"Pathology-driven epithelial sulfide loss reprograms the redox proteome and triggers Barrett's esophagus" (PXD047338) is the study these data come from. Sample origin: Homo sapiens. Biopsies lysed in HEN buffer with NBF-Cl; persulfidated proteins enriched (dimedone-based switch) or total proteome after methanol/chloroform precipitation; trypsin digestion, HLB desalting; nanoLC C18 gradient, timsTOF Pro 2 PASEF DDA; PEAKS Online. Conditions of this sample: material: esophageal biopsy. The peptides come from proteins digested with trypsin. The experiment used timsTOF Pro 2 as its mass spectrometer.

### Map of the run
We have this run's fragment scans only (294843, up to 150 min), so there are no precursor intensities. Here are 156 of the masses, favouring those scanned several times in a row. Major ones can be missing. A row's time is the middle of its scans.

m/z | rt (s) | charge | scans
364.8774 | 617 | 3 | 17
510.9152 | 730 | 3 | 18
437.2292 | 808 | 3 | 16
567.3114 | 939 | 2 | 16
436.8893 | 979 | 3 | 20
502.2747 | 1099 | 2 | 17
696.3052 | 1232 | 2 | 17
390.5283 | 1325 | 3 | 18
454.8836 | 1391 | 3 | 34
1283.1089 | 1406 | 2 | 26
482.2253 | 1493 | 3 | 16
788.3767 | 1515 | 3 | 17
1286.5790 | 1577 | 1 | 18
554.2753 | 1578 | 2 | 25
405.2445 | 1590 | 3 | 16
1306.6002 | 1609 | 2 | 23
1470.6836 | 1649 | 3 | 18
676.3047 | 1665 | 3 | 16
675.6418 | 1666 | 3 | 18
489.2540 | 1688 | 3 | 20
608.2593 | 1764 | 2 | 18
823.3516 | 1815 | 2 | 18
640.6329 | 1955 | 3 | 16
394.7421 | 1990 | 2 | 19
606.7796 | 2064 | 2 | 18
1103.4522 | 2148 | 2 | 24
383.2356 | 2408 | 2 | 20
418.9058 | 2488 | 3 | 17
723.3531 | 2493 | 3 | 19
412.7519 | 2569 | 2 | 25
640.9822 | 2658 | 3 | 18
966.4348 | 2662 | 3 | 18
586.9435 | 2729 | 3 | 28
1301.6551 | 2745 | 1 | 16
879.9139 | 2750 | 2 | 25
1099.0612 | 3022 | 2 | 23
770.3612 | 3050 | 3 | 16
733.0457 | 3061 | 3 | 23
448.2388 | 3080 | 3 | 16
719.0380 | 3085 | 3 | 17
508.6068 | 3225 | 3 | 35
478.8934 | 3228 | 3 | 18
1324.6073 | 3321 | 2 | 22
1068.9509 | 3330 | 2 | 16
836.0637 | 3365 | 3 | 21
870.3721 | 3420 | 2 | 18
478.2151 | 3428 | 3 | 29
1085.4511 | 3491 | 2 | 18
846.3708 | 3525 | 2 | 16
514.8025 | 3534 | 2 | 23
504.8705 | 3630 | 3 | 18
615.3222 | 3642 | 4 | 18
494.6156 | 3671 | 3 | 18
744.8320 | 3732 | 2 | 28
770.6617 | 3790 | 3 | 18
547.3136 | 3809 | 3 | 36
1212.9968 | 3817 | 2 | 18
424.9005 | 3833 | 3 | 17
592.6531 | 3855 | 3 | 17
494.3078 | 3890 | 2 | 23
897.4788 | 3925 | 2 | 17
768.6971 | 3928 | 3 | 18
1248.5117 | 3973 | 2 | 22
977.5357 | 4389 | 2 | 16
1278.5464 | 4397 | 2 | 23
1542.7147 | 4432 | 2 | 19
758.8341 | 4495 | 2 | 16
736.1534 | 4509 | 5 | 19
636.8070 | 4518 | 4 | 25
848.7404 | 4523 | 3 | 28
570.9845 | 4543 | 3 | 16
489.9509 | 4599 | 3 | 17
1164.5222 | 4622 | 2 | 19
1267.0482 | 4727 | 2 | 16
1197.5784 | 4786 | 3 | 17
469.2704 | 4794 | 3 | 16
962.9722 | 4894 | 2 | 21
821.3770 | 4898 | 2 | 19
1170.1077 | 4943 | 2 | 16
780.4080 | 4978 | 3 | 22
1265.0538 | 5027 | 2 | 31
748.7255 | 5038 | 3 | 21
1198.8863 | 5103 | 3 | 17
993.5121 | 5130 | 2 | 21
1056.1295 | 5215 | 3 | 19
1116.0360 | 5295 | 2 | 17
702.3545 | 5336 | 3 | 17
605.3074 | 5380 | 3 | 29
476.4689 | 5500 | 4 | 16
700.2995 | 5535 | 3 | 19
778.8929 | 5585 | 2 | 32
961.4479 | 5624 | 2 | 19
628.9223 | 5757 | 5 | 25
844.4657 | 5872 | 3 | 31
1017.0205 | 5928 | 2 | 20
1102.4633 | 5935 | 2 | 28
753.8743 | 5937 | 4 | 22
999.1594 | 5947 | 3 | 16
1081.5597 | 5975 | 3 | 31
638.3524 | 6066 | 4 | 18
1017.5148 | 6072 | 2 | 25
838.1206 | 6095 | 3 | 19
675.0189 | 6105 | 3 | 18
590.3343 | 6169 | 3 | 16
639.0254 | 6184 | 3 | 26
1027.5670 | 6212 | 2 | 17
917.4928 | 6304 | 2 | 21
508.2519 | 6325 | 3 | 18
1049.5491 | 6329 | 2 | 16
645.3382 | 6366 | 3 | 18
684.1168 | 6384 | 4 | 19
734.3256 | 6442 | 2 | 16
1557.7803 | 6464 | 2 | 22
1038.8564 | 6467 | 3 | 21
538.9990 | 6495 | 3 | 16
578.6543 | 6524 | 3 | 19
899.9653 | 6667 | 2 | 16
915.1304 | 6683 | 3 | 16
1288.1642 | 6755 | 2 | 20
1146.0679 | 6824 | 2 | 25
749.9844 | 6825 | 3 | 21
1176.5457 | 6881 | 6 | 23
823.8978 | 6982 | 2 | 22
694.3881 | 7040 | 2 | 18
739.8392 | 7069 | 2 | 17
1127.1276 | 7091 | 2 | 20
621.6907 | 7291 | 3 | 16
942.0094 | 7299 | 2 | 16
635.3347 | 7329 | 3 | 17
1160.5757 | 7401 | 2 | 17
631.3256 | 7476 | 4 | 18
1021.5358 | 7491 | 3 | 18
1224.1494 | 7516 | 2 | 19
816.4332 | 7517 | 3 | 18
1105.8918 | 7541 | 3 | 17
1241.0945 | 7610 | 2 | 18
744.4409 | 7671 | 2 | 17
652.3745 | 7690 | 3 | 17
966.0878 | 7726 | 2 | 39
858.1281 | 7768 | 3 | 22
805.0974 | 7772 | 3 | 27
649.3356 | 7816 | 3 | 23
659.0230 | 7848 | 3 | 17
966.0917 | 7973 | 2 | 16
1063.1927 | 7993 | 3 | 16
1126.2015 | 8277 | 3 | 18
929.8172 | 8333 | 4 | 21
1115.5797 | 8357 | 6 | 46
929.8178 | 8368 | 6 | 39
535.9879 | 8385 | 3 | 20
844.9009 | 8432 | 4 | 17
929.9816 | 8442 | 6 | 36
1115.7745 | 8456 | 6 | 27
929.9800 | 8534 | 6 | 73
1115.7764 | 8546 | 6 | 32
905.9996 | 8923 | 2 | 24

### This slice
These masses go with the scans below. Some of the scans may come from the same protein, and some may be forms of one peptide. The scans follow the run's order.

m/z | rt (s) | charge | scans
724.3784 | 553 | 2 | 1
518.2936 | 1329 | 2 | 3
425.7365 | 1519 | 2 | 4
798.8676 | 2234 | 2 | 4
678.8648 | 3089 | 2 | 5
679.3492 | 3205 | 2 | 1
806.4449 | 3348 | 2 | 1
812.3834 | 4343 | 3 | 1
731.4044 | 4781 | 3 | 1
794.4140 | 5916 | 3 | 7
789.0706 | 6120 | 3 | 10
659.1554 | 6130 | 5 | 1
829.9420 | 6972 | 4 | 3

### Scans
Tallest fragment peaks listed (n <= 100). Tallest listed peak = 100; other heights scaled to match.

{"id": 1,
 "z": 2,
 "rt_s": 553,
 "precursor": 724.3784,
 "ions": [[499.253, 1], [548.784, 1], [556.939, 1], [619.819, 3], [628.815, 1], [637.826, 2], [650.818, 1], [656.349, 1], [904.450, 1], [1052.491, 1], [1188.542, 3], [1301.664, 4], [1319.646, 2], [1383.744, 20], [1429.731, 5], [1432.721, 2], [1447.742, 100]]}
Call: VRAGDNKYM[Oxidation]HLK
How sure: probable
Source protein: Cystatin-A (CSTA, P01040)
Ion assignments: b5+ at 499.253; b8+ at 904.450; b10+ at 1188.542; b11+ at 1301.664; parent+ at 1447.742

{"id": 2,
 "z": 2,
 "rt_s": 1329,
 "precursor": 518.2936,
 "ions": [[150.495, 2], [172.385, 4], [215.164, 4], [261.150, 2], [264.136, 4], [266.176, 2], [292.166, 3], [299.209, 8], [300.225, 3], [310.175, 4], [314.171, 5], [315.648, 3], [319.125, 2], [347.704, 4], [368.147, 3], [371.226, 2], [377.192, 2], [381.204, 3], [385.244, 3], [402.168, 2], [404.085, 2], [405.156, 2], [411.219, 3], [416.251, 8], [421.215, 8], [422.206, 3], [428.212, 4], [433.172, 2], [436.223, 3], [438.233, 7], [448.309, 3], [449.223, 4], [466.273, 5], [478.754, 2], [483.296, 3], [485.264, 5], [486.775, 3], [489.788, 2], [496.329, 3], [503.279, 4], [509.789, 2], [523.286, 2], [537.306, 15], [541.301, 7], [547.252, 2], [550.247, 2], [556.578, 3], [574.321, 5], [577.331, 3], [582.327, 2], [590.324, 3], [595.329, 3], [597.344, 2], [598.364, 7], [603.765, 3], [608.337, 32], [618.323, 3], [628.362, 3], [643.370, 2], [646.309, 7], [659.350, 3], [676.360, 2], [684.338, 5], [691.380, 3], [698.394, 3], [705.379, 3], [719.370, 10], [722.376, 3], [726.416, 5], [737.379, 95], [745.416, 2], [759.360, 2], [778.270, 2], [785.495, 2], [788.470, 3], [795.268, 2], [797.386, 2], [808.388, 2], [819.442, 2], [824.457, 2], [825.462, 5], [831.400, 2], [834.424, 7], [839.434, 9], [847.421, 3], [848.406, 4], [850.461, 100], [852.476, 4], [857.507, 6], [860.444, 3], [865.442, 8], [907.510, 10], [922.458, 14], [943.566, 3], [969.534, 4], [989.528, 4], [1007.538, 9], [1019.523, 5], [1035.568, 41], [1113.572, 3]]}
Call: GKLEAVQYK
How sure: secure
Source protein: Cystatin-A (CSTA, P01040)
Ion assignments: y2-H2O+ at 292.166; b3+ at 299.209; y2+ at 310.175; int(LEA) at 314.171; int(KLE) at 371.226; b4-NH3+ at 411.219; y3-NH3+ at 421.215; int(EAVQ) at 428.212; y3+ at 438.233; y8++ at 489.788; parent-NH3++ at 509.789; y4+ at 537.306; b6+ at 598.364; y5+ at 608.337; y6-H2O+ at 719.370; b7+ at 726.416; y6+ at 737.379; y7+ at 850.461

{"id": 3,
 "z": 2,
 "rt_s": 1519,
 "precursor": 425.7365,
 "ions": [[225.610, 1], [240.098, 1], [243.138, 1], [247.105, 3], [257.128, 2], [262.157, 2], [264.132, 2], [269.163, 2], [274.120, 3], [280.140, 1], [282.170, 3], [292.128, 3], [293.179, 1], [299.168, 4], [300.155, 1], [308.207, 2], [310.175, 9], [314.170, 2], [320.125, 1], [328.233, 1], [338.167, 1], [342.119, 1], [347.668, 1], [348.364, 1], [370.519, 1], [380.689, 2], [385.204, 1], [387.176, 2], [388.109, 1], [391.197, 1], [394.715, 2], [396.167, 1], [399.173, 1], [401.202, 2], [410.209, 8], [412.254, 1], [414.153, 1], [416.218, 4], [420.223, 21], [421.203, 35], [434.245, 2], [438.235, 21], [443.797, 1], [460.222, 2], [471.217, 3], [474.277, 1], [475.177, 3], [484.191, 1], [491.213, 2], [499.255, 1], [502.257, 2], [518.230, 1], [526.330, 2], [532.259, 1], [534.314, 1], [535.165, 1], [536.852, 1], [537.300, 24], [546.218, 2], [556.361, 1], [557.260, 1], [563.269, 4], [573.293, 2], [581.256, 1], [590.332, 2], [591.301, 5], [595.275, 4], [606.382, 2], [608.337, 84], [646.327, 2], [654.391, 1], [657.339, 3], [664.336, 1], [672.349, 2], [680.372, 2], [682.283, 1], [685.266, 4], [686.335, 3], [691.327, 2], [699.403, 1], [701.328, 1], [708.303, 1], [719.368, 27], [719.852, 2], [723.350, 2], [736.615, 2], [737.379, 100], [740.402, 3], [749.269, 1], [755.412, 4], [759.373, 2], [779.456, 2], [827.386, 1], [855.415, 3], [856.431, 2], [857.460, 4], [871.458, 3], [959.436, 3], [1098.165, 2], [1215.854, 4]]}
Compared with scan 2, this peptide measures about 185.11 Da lighter. The peaks in common include scan 2's y2+, y3+, y4+, y5+ and y6+.
Call: LEAVQYK
How sure: secure
Source protein: Cystatin-A (CSTA, P01040)
Ion assignments: int(QY-CO) at 264.132; int(QY) at 292.128; int(AVQ) at 299.168; int(EAV) at 300.155; y2+ at 310.175; b3+ at 314.170; int(VQY) at 391.197; y3-H2O+ at 420.223; y3-NH3+ at 421.203; y3+ at 438.235; y4+ at 537.300; y5+ at 608.337; y6-H2O+ at 719.368; y6+ at 737.379

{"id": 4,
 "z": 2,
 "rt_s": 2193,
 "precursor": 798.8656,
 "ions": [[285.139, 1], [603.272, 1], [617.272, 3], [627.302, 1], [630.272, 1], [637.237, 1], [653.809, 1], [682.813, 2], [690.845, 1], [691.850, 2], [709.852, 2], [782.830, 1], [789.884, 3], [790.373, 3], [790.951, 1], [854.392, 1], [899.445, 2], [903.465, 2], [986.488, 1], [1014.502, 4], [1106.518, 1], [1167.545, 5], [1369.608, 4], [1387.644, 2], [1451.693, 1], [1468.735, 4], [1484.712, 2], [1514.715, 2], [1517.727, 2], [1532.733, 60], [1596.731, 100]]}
Call: NLGESEIRDAM[Oxidation]M[Oxidation]AK
How sure: probable
Source protein: 26S proteasome non-ATPase regulatory subunit 6 (PSMD6, Q15008)
Ion assignments: b6+ at 630.272; parent-NH3++ at 790.373; y7+ at 854.392; b8+ at 899.445; y8-CH4SO+ at 903.465; a9+ at 986.488; b9+ at 1014.502; y12+ at 1369.608; parent+ at 1596.731

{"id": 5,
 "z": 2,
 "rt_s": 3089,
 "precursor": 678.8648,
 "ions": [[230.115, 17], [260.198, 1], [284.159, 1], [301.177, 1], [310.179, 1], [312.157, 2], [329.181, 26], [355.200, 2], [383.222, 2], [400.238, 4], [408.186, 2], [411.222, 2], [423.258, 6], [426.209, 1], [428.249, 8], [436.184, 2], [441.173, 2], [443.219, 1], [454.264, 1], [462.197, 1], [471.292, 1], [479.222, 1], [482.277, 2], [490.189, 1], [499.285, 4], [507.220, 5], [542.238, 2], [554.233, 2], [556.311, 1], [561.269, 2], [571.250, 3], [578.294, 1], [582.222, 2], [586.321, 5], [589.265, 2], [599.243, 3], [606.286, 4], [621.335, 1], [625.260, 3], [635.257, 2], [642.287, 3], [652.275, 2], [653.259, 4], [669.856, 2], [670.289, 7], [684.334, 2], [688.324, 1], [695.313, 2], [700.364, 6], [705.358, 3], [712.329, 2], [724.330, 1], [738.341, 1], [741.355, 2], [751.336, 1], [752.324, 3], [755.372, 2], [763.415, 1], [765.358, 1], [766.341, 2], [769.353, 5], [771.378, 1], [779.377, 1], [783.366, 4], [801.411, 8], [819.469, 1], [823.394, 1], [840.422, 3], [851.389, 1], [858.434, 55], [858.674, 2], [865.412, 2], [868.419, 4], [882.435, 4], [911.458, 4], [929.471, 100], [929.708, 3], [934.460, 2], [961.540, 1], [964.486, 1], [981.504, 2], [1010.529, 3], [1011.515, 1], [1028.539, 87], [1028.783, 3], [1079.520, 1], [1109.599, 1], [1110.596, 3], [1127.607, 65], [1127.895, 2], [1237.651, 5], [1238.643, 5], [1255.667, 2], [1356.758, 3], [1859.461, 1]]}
Call: TQVVAGTNYYIK
How sure: secure
Source protein: Cystatin-A (CSTA, P01040)
Ion assignments: b2+ at 230.115; y2+ at 260.198; b3-NH3+ at 312.157; b3+ at 329.181; b4-NH3+ at 411.222; y3+ at 423.258; b4+ at 428.249; int(GTNY) at 436.184; int(NYY) at 441.173; a5+ at 471.292; b5+ at 499.285; b6+ at 556.311; y4+ at 586.321; parent-H2O++ at 669.856; y5+ at 700.364; y6+ at 801.411; y7-H2O+ at 840.422; y7+ at 858.434; y8-H2O+ at 911.458; y8+ at 929.471; b9+ at 934.460; y9-H2O+ at 1010.529; y9-NH3+ at 1011.515; y9+ at 1028.539; b10-H2O+ at 1079.520; y10-H2O+ at 1109.599; y10+ at 1127.607; y11-H2O+ at 1237.651; y11-NH3+ at 1238.643; y11+ at 1255.667

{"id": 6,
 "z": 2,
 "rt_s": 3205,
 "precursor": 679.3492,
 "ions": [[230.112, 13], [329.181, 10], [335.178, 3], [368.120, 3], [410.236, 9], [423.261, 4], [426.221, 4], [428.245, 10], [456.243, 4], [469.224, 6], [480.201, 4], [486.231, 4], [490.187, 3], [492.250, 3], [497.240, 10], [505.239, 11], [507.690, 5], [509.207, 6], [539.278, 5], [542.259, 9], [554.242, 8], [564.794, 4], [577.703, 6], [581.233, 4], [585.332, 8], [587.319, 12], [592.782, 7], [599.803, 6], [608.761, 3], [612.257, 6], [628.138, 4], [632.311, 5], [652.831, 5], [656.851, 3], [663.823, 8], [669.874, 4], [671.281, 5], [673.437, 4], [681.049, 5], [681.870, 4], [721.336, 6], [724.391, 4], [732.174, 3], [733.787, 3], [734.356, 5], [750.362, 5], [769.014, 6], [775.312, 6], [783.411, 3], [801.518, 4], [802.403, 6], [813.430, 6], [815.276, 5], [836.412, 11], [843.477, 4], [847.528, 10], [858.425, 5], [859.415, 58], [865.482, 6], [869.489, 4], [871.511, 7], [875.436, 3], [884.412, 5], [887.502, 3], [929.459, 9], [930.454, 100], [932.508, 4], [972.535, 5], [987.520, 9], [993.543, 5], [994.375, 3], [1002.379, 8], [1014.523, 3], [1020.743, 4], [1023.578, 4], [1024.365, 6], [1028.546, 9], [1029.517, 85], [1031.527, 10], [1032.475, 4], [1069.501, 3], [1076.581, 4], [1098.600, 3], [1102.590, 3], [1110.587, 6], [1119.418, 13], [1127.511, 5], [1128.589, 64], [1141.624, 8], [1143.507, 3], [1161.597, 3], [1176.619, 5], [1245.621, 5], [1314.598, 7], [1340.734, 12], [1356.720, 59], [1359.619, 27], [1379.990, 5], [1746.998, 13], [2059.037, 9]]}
Relative to scan 5, this peptide measures about 0.97 Da heavier. The peaks in common include scan 5's b2+, b3+, b4+ and y3+. Shifted by that mass: that scan's y7+ to 859.415, y8+ to 930.454, y9+ to 1029.517, y10+ to 1128.589.
Call: TQVVAGTN[Deamidated]YYIK
How sure: probable
Source protein: Cystatin-A (CSTA, P01040)
Ion assignments: b2+ at 230.112; b3+ at 329.181; b4-H2O+ at 410.236; y3+ at 423.261; b4+ at 428.245; b6-NH3+ at 539.278; y10++ at 564.794; y6+ at 802.403; y7+ at 859.415; y8+ at 930.454; y9+ at 1029.517; y10-H2O+ at 1110.587; y10+ at 1128.589

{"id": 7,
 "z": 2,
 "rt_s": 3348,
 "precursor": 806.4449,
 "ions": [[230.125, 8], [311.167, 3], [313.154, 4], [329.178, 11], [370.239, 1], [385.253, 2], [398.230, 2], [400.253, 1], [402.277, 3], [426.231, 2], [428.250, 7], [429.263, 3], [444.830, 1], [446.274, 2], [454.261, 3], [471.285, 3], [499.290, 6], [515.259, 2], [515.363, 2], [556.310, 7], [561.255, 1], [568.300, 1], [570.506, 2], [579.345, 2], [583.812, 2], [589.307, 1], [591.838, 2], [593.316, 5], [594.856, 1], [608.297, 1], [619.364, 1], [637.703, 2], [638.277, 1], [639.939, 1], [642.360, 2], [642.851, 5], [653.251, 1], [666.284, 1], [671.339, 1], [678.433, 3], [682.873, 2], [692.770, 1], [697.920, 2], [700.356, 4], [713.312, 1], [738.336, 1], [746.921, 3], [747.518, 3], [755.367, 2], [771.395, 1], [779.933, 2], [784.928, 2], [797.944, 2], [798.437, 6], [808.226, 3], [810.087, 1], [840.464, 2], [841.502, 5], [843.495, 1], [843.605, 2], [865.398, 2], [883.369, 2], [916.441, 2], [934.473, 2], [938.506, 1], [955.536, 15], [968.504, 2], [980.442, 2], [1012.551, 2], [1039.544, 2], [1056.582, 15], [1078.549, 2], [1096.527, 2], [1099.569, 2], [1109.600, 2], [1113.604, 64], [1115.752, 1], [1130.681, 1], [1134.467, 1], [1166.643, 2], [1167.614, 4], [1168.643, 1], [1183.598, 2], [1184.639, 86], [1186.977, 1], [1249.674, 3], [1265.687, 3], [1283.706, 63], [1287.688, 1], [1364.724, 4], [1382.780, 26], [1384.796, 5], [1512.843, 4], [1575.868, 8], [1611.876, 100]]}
Relative to scan 5, the neutral mass is about 255.16 Da heavier. Shared peaks include scan 5's b3+, b4+, b5+, b6+ and b9+. Moved by the same mass: that scan's y2+ to 515.363 (y4+ here), y3+ to 678.433 (y5+ here), y5+ to 955.536 (y7+ here), y6+ to 1056.582 (y8+ here), y7+ to 1113.604 (y9+ here).
Call: TQVVAGTNYYIKVR
How sure: secure
Source protein: Cystatin-A (CSTA, P01040)
Ion assignments: b3-H2O+ at 311.167; b3+ at 329.178; y3-NH3+ at 385.253; a4+ at 400.253; y3+ at 402.277; b4+ at 428.250; b5+ at 499.290; y4+ at 515.363; b6+ at 556.310; y10-H2O++ at 583.812; y11++ at 642.360; y5+ at 678.433; y13-H2O++ at 746.921; b8+ at 771.395; parent-NH3++ at 797.944; y6+ at 841.502; b9-H2O+ at 916.441; b9+ at 934.473; y7-NH3+ at 938.506; y7+ at 955.536; y8-NH3+ at 1039.544; y8+ at 1056.582; y9+ at 1113.604; y10-H2O+ at 1166.643; y10-NH3+ at 1167.614; y10+ at 1184.639; y11-H2O+ at 1265.687; y11+ at 1283.706; y12+ at 1382.780; parent+ at 1611.876

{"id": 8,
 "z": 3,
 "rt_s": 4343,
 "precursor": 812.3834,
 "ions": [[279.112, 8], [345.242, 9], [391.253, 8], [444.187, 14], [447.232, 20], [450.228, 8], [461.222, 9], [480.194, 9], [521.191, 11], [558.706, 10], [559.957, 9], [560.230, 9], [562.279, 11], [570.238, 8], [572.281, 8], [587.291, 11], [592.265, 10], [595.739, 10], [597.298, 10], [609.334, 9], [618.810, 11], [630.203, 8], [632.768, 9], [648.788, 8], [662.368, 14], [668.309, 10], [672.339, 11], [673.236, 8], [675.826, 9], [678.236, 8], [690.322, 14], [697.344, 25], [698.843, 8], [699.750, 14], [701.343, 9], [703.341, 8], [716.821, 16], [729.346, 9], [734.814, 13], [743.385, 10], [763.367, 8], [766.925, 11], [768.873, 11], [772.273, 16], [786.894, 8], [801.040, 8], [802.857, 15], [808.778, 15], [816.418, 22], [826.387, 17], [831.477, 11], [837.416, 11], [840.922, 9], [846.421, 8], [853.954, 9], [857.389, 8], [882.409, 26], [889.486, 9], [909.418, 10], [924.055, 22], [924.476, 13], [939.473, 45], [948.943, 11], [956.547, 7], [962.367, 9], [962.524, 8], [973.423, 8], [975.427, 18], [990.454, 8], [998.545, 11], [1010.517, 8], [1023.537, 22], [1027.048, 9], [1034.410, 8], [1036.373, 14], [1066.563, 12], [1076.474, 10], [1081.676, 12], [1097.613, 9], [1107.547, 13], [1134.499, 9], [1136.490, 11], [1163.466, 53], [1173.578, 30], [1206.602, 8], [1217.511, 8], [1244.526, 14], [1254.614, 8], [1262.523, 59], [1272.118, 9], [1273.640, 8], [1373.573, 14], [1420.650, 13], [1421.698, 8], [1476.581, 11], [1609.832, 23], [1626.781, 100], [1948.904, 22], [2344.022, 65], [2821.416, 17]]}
Call: GGEATRM[Oxidation]EEGEVYAIETFGSTGK
How sure: probable
Source protein: Methionine aminopeptidase 2 (METAP2, P50579)
Ion assignments: b9-H2O++ at 480.194; b6+ at 572.281; y11++ at 587.291; y7+ at 697.344; y13++ at 701.343; y8+ at 826.387; y9+ at 939.473; y10+ at 1010.517; b10+ at 1034.410; b22-NH3++ at 1136.490; b11+ at 1163.466; y11+ at 1173.578; b12-H2O+ at 1244.526; y12-H2O+ at 1254.614; b12+ at 1262.523

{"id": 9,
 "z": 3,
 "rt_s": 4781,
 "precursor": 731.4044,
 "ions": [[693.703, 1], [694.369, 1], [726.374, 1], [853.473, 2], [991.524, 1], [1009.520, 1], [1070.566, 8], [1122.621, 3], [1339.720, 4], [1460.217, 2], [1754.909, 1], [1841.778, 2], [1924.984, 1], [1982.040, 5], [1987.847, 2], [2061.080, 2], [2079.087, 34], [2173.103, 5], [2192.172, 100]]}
Call: IPGGLSEAKPATPEIQEIVDK
How sure: probable
Source protein: Cystatin-A (CSTA, P01040)
Ion assignments: y20+++ at 693.703; b9+ at 853.473; y19++ at 991.524; y9+ at 1070.566; b12+ at 1122.621; y12+ at 1339.720; y16+ at 1754.909; y19+ at 1982.040; y20-H2O+ at 2061.080; y20+ at 2079.087; parent+ at 2192.172

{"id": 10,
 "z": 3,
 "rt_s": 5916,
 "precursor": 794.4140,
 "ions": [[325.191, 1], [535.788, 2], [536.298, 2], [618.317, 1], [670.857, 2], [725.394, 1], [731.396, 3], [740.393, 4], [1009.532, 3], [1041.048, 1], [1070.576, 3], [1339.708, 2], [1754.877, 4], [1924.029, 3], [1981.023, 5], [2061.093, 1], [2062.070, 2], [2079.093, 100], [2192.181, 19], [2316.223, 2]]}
Relative to scan 9, the neutral mass is about 189.03 Da heavier. Shared peaks include that scan's y9+, y12+ and y20+.
Call: [Acetyl]-M[Oxidation]IPGGLSEAKPATPEIQEIVDK
How sure: uncertain
Source protein: Cystatin-A (CSTA, P01040), if the peptide is right
Ion assignments: y9++ at 535.788; y13-H2O++ at 725.394; y6+ at 731.396; y9+ at 1070.576; y12+ at 1339.708; y20-H2O+ at 2061.093; y20-NH3+ at 2062.070; y20+ at 2079.093; y21+ at 2192.181

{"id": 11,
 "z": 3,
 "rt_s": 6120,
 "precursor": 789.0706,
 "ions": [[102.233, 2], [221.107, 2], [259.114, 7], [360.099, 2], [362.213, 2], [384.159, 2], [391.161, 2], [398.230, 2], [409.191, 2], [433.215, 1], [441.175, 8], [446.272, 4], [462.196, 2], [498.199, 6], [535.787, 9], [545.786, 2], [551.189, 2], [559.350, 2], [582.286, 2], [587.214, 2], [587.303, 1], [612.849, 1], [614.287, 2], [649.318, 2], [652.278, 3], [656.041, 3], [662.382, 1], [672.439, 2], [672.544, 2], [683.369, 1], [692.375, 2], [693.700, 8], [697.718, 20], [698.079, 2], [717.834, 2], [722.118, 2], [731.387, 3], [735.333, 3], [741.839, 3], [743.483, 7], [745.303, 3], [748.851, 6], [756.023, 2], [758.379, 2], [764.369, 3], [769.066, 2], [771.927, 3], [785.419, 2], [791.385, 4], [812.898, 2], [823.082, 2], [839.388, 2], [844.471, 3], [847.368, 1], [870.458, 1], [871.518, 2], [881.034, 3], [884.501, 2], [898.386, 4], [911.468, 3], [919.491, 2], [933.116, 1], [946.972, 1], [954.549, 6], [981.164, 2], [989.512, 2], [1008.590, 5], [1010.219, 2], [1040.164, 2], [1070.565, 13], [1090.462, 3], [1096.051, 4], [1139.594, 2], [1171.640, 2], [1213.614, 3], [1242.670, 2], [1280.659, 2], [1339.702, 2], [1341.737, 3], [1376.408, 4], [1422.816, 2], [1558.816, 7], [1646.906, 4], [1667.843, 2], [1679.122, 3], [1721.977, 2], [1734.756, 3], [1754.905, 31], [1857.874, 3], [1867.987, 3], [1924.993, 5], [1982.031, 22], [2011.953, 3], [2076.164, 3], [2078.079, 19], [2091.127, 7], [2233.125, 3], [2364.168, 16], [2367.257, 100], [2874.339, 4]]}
Compared with scan 9, the neutral mass is about 173.00 Da heavier. Recurring here: scan 9's y9+, y12+, y16+, y19+ and y20+++.
Call: [Acetyl]-MIPGGLSEAKPATPEIQEIVDK
How sure: probable
Source protein: Cystatin-A (CSTA, P01040)
Ion assignments: y9++ at 535.787; y20+++ at 693.700; y6+ at 731.387; y7+ at 844.471; y9+ at 1070.565; y12+ at 1339.702; y16+ at 1754.905; y17+ at 1867.987; y18+ at 1924.993; y19+ at 1982.031

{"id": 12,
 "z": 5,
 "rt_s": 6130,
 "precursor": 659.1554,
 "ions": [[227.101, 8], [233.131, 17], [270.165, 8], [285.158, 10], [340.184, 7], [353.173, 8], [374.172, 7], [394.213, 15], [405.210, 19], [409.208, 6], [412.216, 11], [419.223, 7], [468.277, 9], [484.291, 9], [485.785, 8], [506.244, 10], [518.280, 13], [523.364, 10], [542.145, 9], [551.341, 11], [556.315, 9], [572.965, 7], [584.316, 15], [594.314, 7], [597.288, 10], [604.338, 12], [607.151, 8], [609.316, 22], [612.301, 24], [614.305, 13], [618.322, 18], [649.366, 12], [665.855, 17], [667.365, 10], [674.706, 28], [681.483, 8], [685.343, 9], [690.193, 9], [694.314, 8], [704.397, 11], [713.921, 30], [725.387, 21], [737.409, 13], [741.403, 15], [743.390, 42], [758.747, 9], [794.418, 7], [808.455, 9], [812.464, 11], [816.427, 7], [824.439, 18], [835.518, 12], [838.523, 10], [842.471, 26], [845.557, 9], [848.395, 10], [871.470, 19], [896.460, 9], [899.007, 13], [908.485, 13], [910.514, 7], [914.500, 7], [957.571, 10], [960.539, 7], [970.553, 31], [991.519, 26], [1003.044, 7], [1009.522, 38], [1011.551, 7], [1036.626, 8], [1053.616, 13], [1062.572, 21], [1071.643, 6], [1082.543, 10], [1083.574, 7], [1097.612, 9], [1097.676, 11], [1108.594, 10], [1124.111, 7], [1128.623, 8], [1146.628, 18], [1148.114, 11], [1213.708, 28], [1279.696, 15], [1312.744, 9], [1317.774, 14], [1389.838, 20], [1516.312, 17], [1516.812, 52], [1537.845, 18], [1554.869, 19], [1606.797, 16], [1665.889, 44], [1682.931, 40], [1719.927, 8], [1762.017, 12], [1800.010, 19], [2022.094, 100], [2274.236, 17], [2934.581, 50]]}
Call: MIP[Oxidation]GGLSEAKPATPEIQ[Deamidated]EIVDKVKPQLEEK
How sure: uncertain
Alternative assignments: M[Oxidation]IPGGLSEAKPATPEIQ[Deamidated]EIVDKVKPQLEEK, outside chance; M[Oxidation]IPGGLSEAKPATPEIQEIVDKVKPQLEEK at M+1, outside chance
Source protein: Cystatin-A (CSTA, P01040)
Ion assignments (best match): int(PEI) at 340.184; y8++ at 485.785; y4+ at 518.280; int(PQLEE) at 597.288; y6-H2O+ at 725.387; y6+ at 743.390; y14++ at 842.471; y15++ at 899.007; y8+ at 970.553; y17-H2O++ at 1003.044; y18++ at 1062.572; y20++ at 1146.628; y11+ at 1312.744; y13-NH3+ at 1537.845; y13+ at 1554.869; y14-H2O+ at 1665.889; y20-H2O+ at 2274.236; y27+ at 2934.581

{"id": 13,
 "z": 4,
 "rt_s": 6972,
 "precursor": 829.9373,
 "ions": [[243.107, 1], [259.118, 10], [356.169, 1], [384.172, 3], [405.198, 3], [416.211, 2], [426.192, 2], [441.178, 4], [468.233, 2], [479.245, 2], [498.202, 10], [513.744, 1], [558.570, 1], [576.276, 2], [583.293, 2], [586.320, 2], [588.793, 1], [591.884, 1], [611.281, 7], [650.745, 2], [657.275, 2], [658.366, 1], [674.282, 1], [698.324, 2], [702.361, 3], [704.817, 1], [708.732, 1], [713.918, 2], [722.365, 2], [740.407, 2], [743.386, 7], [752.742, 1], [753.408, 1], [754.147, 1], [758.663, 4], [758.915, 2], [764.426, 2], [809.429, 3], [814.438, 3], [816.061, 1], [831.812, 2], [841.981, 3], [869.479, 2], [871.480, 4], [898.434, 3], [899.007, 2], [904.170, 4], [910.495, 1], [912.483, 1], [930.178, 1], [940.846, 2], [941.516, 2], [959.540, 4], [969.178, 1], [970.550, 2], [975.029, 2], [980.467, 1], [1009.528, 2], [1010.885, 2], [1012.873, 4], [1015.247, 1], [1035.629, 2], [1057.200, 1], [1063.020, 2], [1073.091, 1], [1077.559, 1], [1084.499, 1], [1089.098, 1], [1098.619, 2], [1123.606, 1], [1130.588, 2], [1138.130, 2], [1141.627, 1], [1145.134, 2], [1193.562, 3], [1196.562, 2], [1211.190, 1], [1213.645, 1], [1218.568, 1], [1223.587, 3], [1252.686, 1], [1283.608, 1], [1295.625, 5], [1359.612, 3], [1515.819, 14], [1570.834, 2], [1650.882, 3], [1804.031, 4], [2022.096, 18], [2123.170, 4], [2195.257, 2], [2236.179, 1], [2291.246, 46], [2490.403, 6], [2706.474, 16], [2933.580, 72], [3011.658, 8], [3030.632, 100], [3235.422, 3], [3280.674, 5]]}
Against scan 11, the neutral mass is about 951.53 Da heavier. Shifted by that mass, divided by the ion's charge: scan 11's y9+ to 2022.096 (y17+ here), y12+ to 2291.246 (y20+ here), y16+ to 2706.474 (y24+ here), y19+ to 2933.580 (y27+ here), y20+++ to 1010.885 (y28+++ here).
Call: [Acetyl]-MIPGGLSEAKPATPEIQEIVDKVKPQLEEK
How sure: probable
Source protein: Cystatin-A (CSTA, P01040)
Ion assignments: y3+ at 405.198; int(SEAK) at 416.211; y6+ at 743.386; y20+++ at 764.426; b16-NH3++ at 809.429; y14++ at 841.981; y7+ at 871.480; b9+ at 898.434; y26+++ at 959.540; y8+ at 970.550; y28+++ at 1010.885; y19-NH3++ at 1089.098; y28++ at 1515.819; y17+ at 2022.096; y18+ at 2123.170; y20+ at 2291.246; y22+ at 2490.403; y24+ at 2706.474; y27+ at 2933.580; y28+ at 3030.632

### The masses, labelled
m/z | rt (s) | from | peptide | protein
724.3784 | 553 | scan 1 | VRAGDNKYM[Oxidation]HLK | CSTA
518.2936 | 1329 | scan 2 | GKLEAVQYK | CSTA
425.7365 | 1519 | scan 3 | LEAVQYK | CSTA
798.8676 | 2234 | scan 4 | NLGESEIRDAM[Oxidation]M[Oxidation]AK | PSMD6
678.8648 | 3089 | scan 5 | TQVVAGTNYYIK | CSTA
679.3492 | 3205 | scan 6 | TQVVAGTN[Deamidated]YYIK | CSTA
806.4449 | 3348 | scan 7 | TQVVAGTNYYIKVR | CSTA
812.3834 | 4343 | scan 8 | GGEATRM[Oxidation]EEGEVYAIETFGSTGK | METAP2
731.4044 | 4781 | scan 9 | IPGGLSEAKPATPEIQEIVDK | CSTA
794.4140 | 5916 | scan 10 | [Acetyl]-M[Oxidation]IPGGLSEAKPATPEIQEIVDK (uncertain) | CSTA, if the peptide is right
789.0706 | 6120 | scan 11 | [Acetyl]-MIPGGLSEAKPATPEIQEIVDK | CSTA
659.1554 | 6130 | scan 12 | MIP[Oxidation]GGLSEAKPATPEIQ[Deamidated]EIVDKVKPQLEEK (modification uncertain) | CSTA
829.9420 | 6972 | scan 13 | [Acetyl]-MIPGGLSEAKPATPEIQEIVDKVKPQLEEK | CSTA

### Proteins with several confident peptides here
- Scans 1, 2, 3, 5, 6, 7, 9, 11, 12 and 13: 8 peptides of Cystatin-A (CSTA, P01040). These scans cover residues 1-30 and 36-68 of its 98 residues. Scan 10 may belong here too.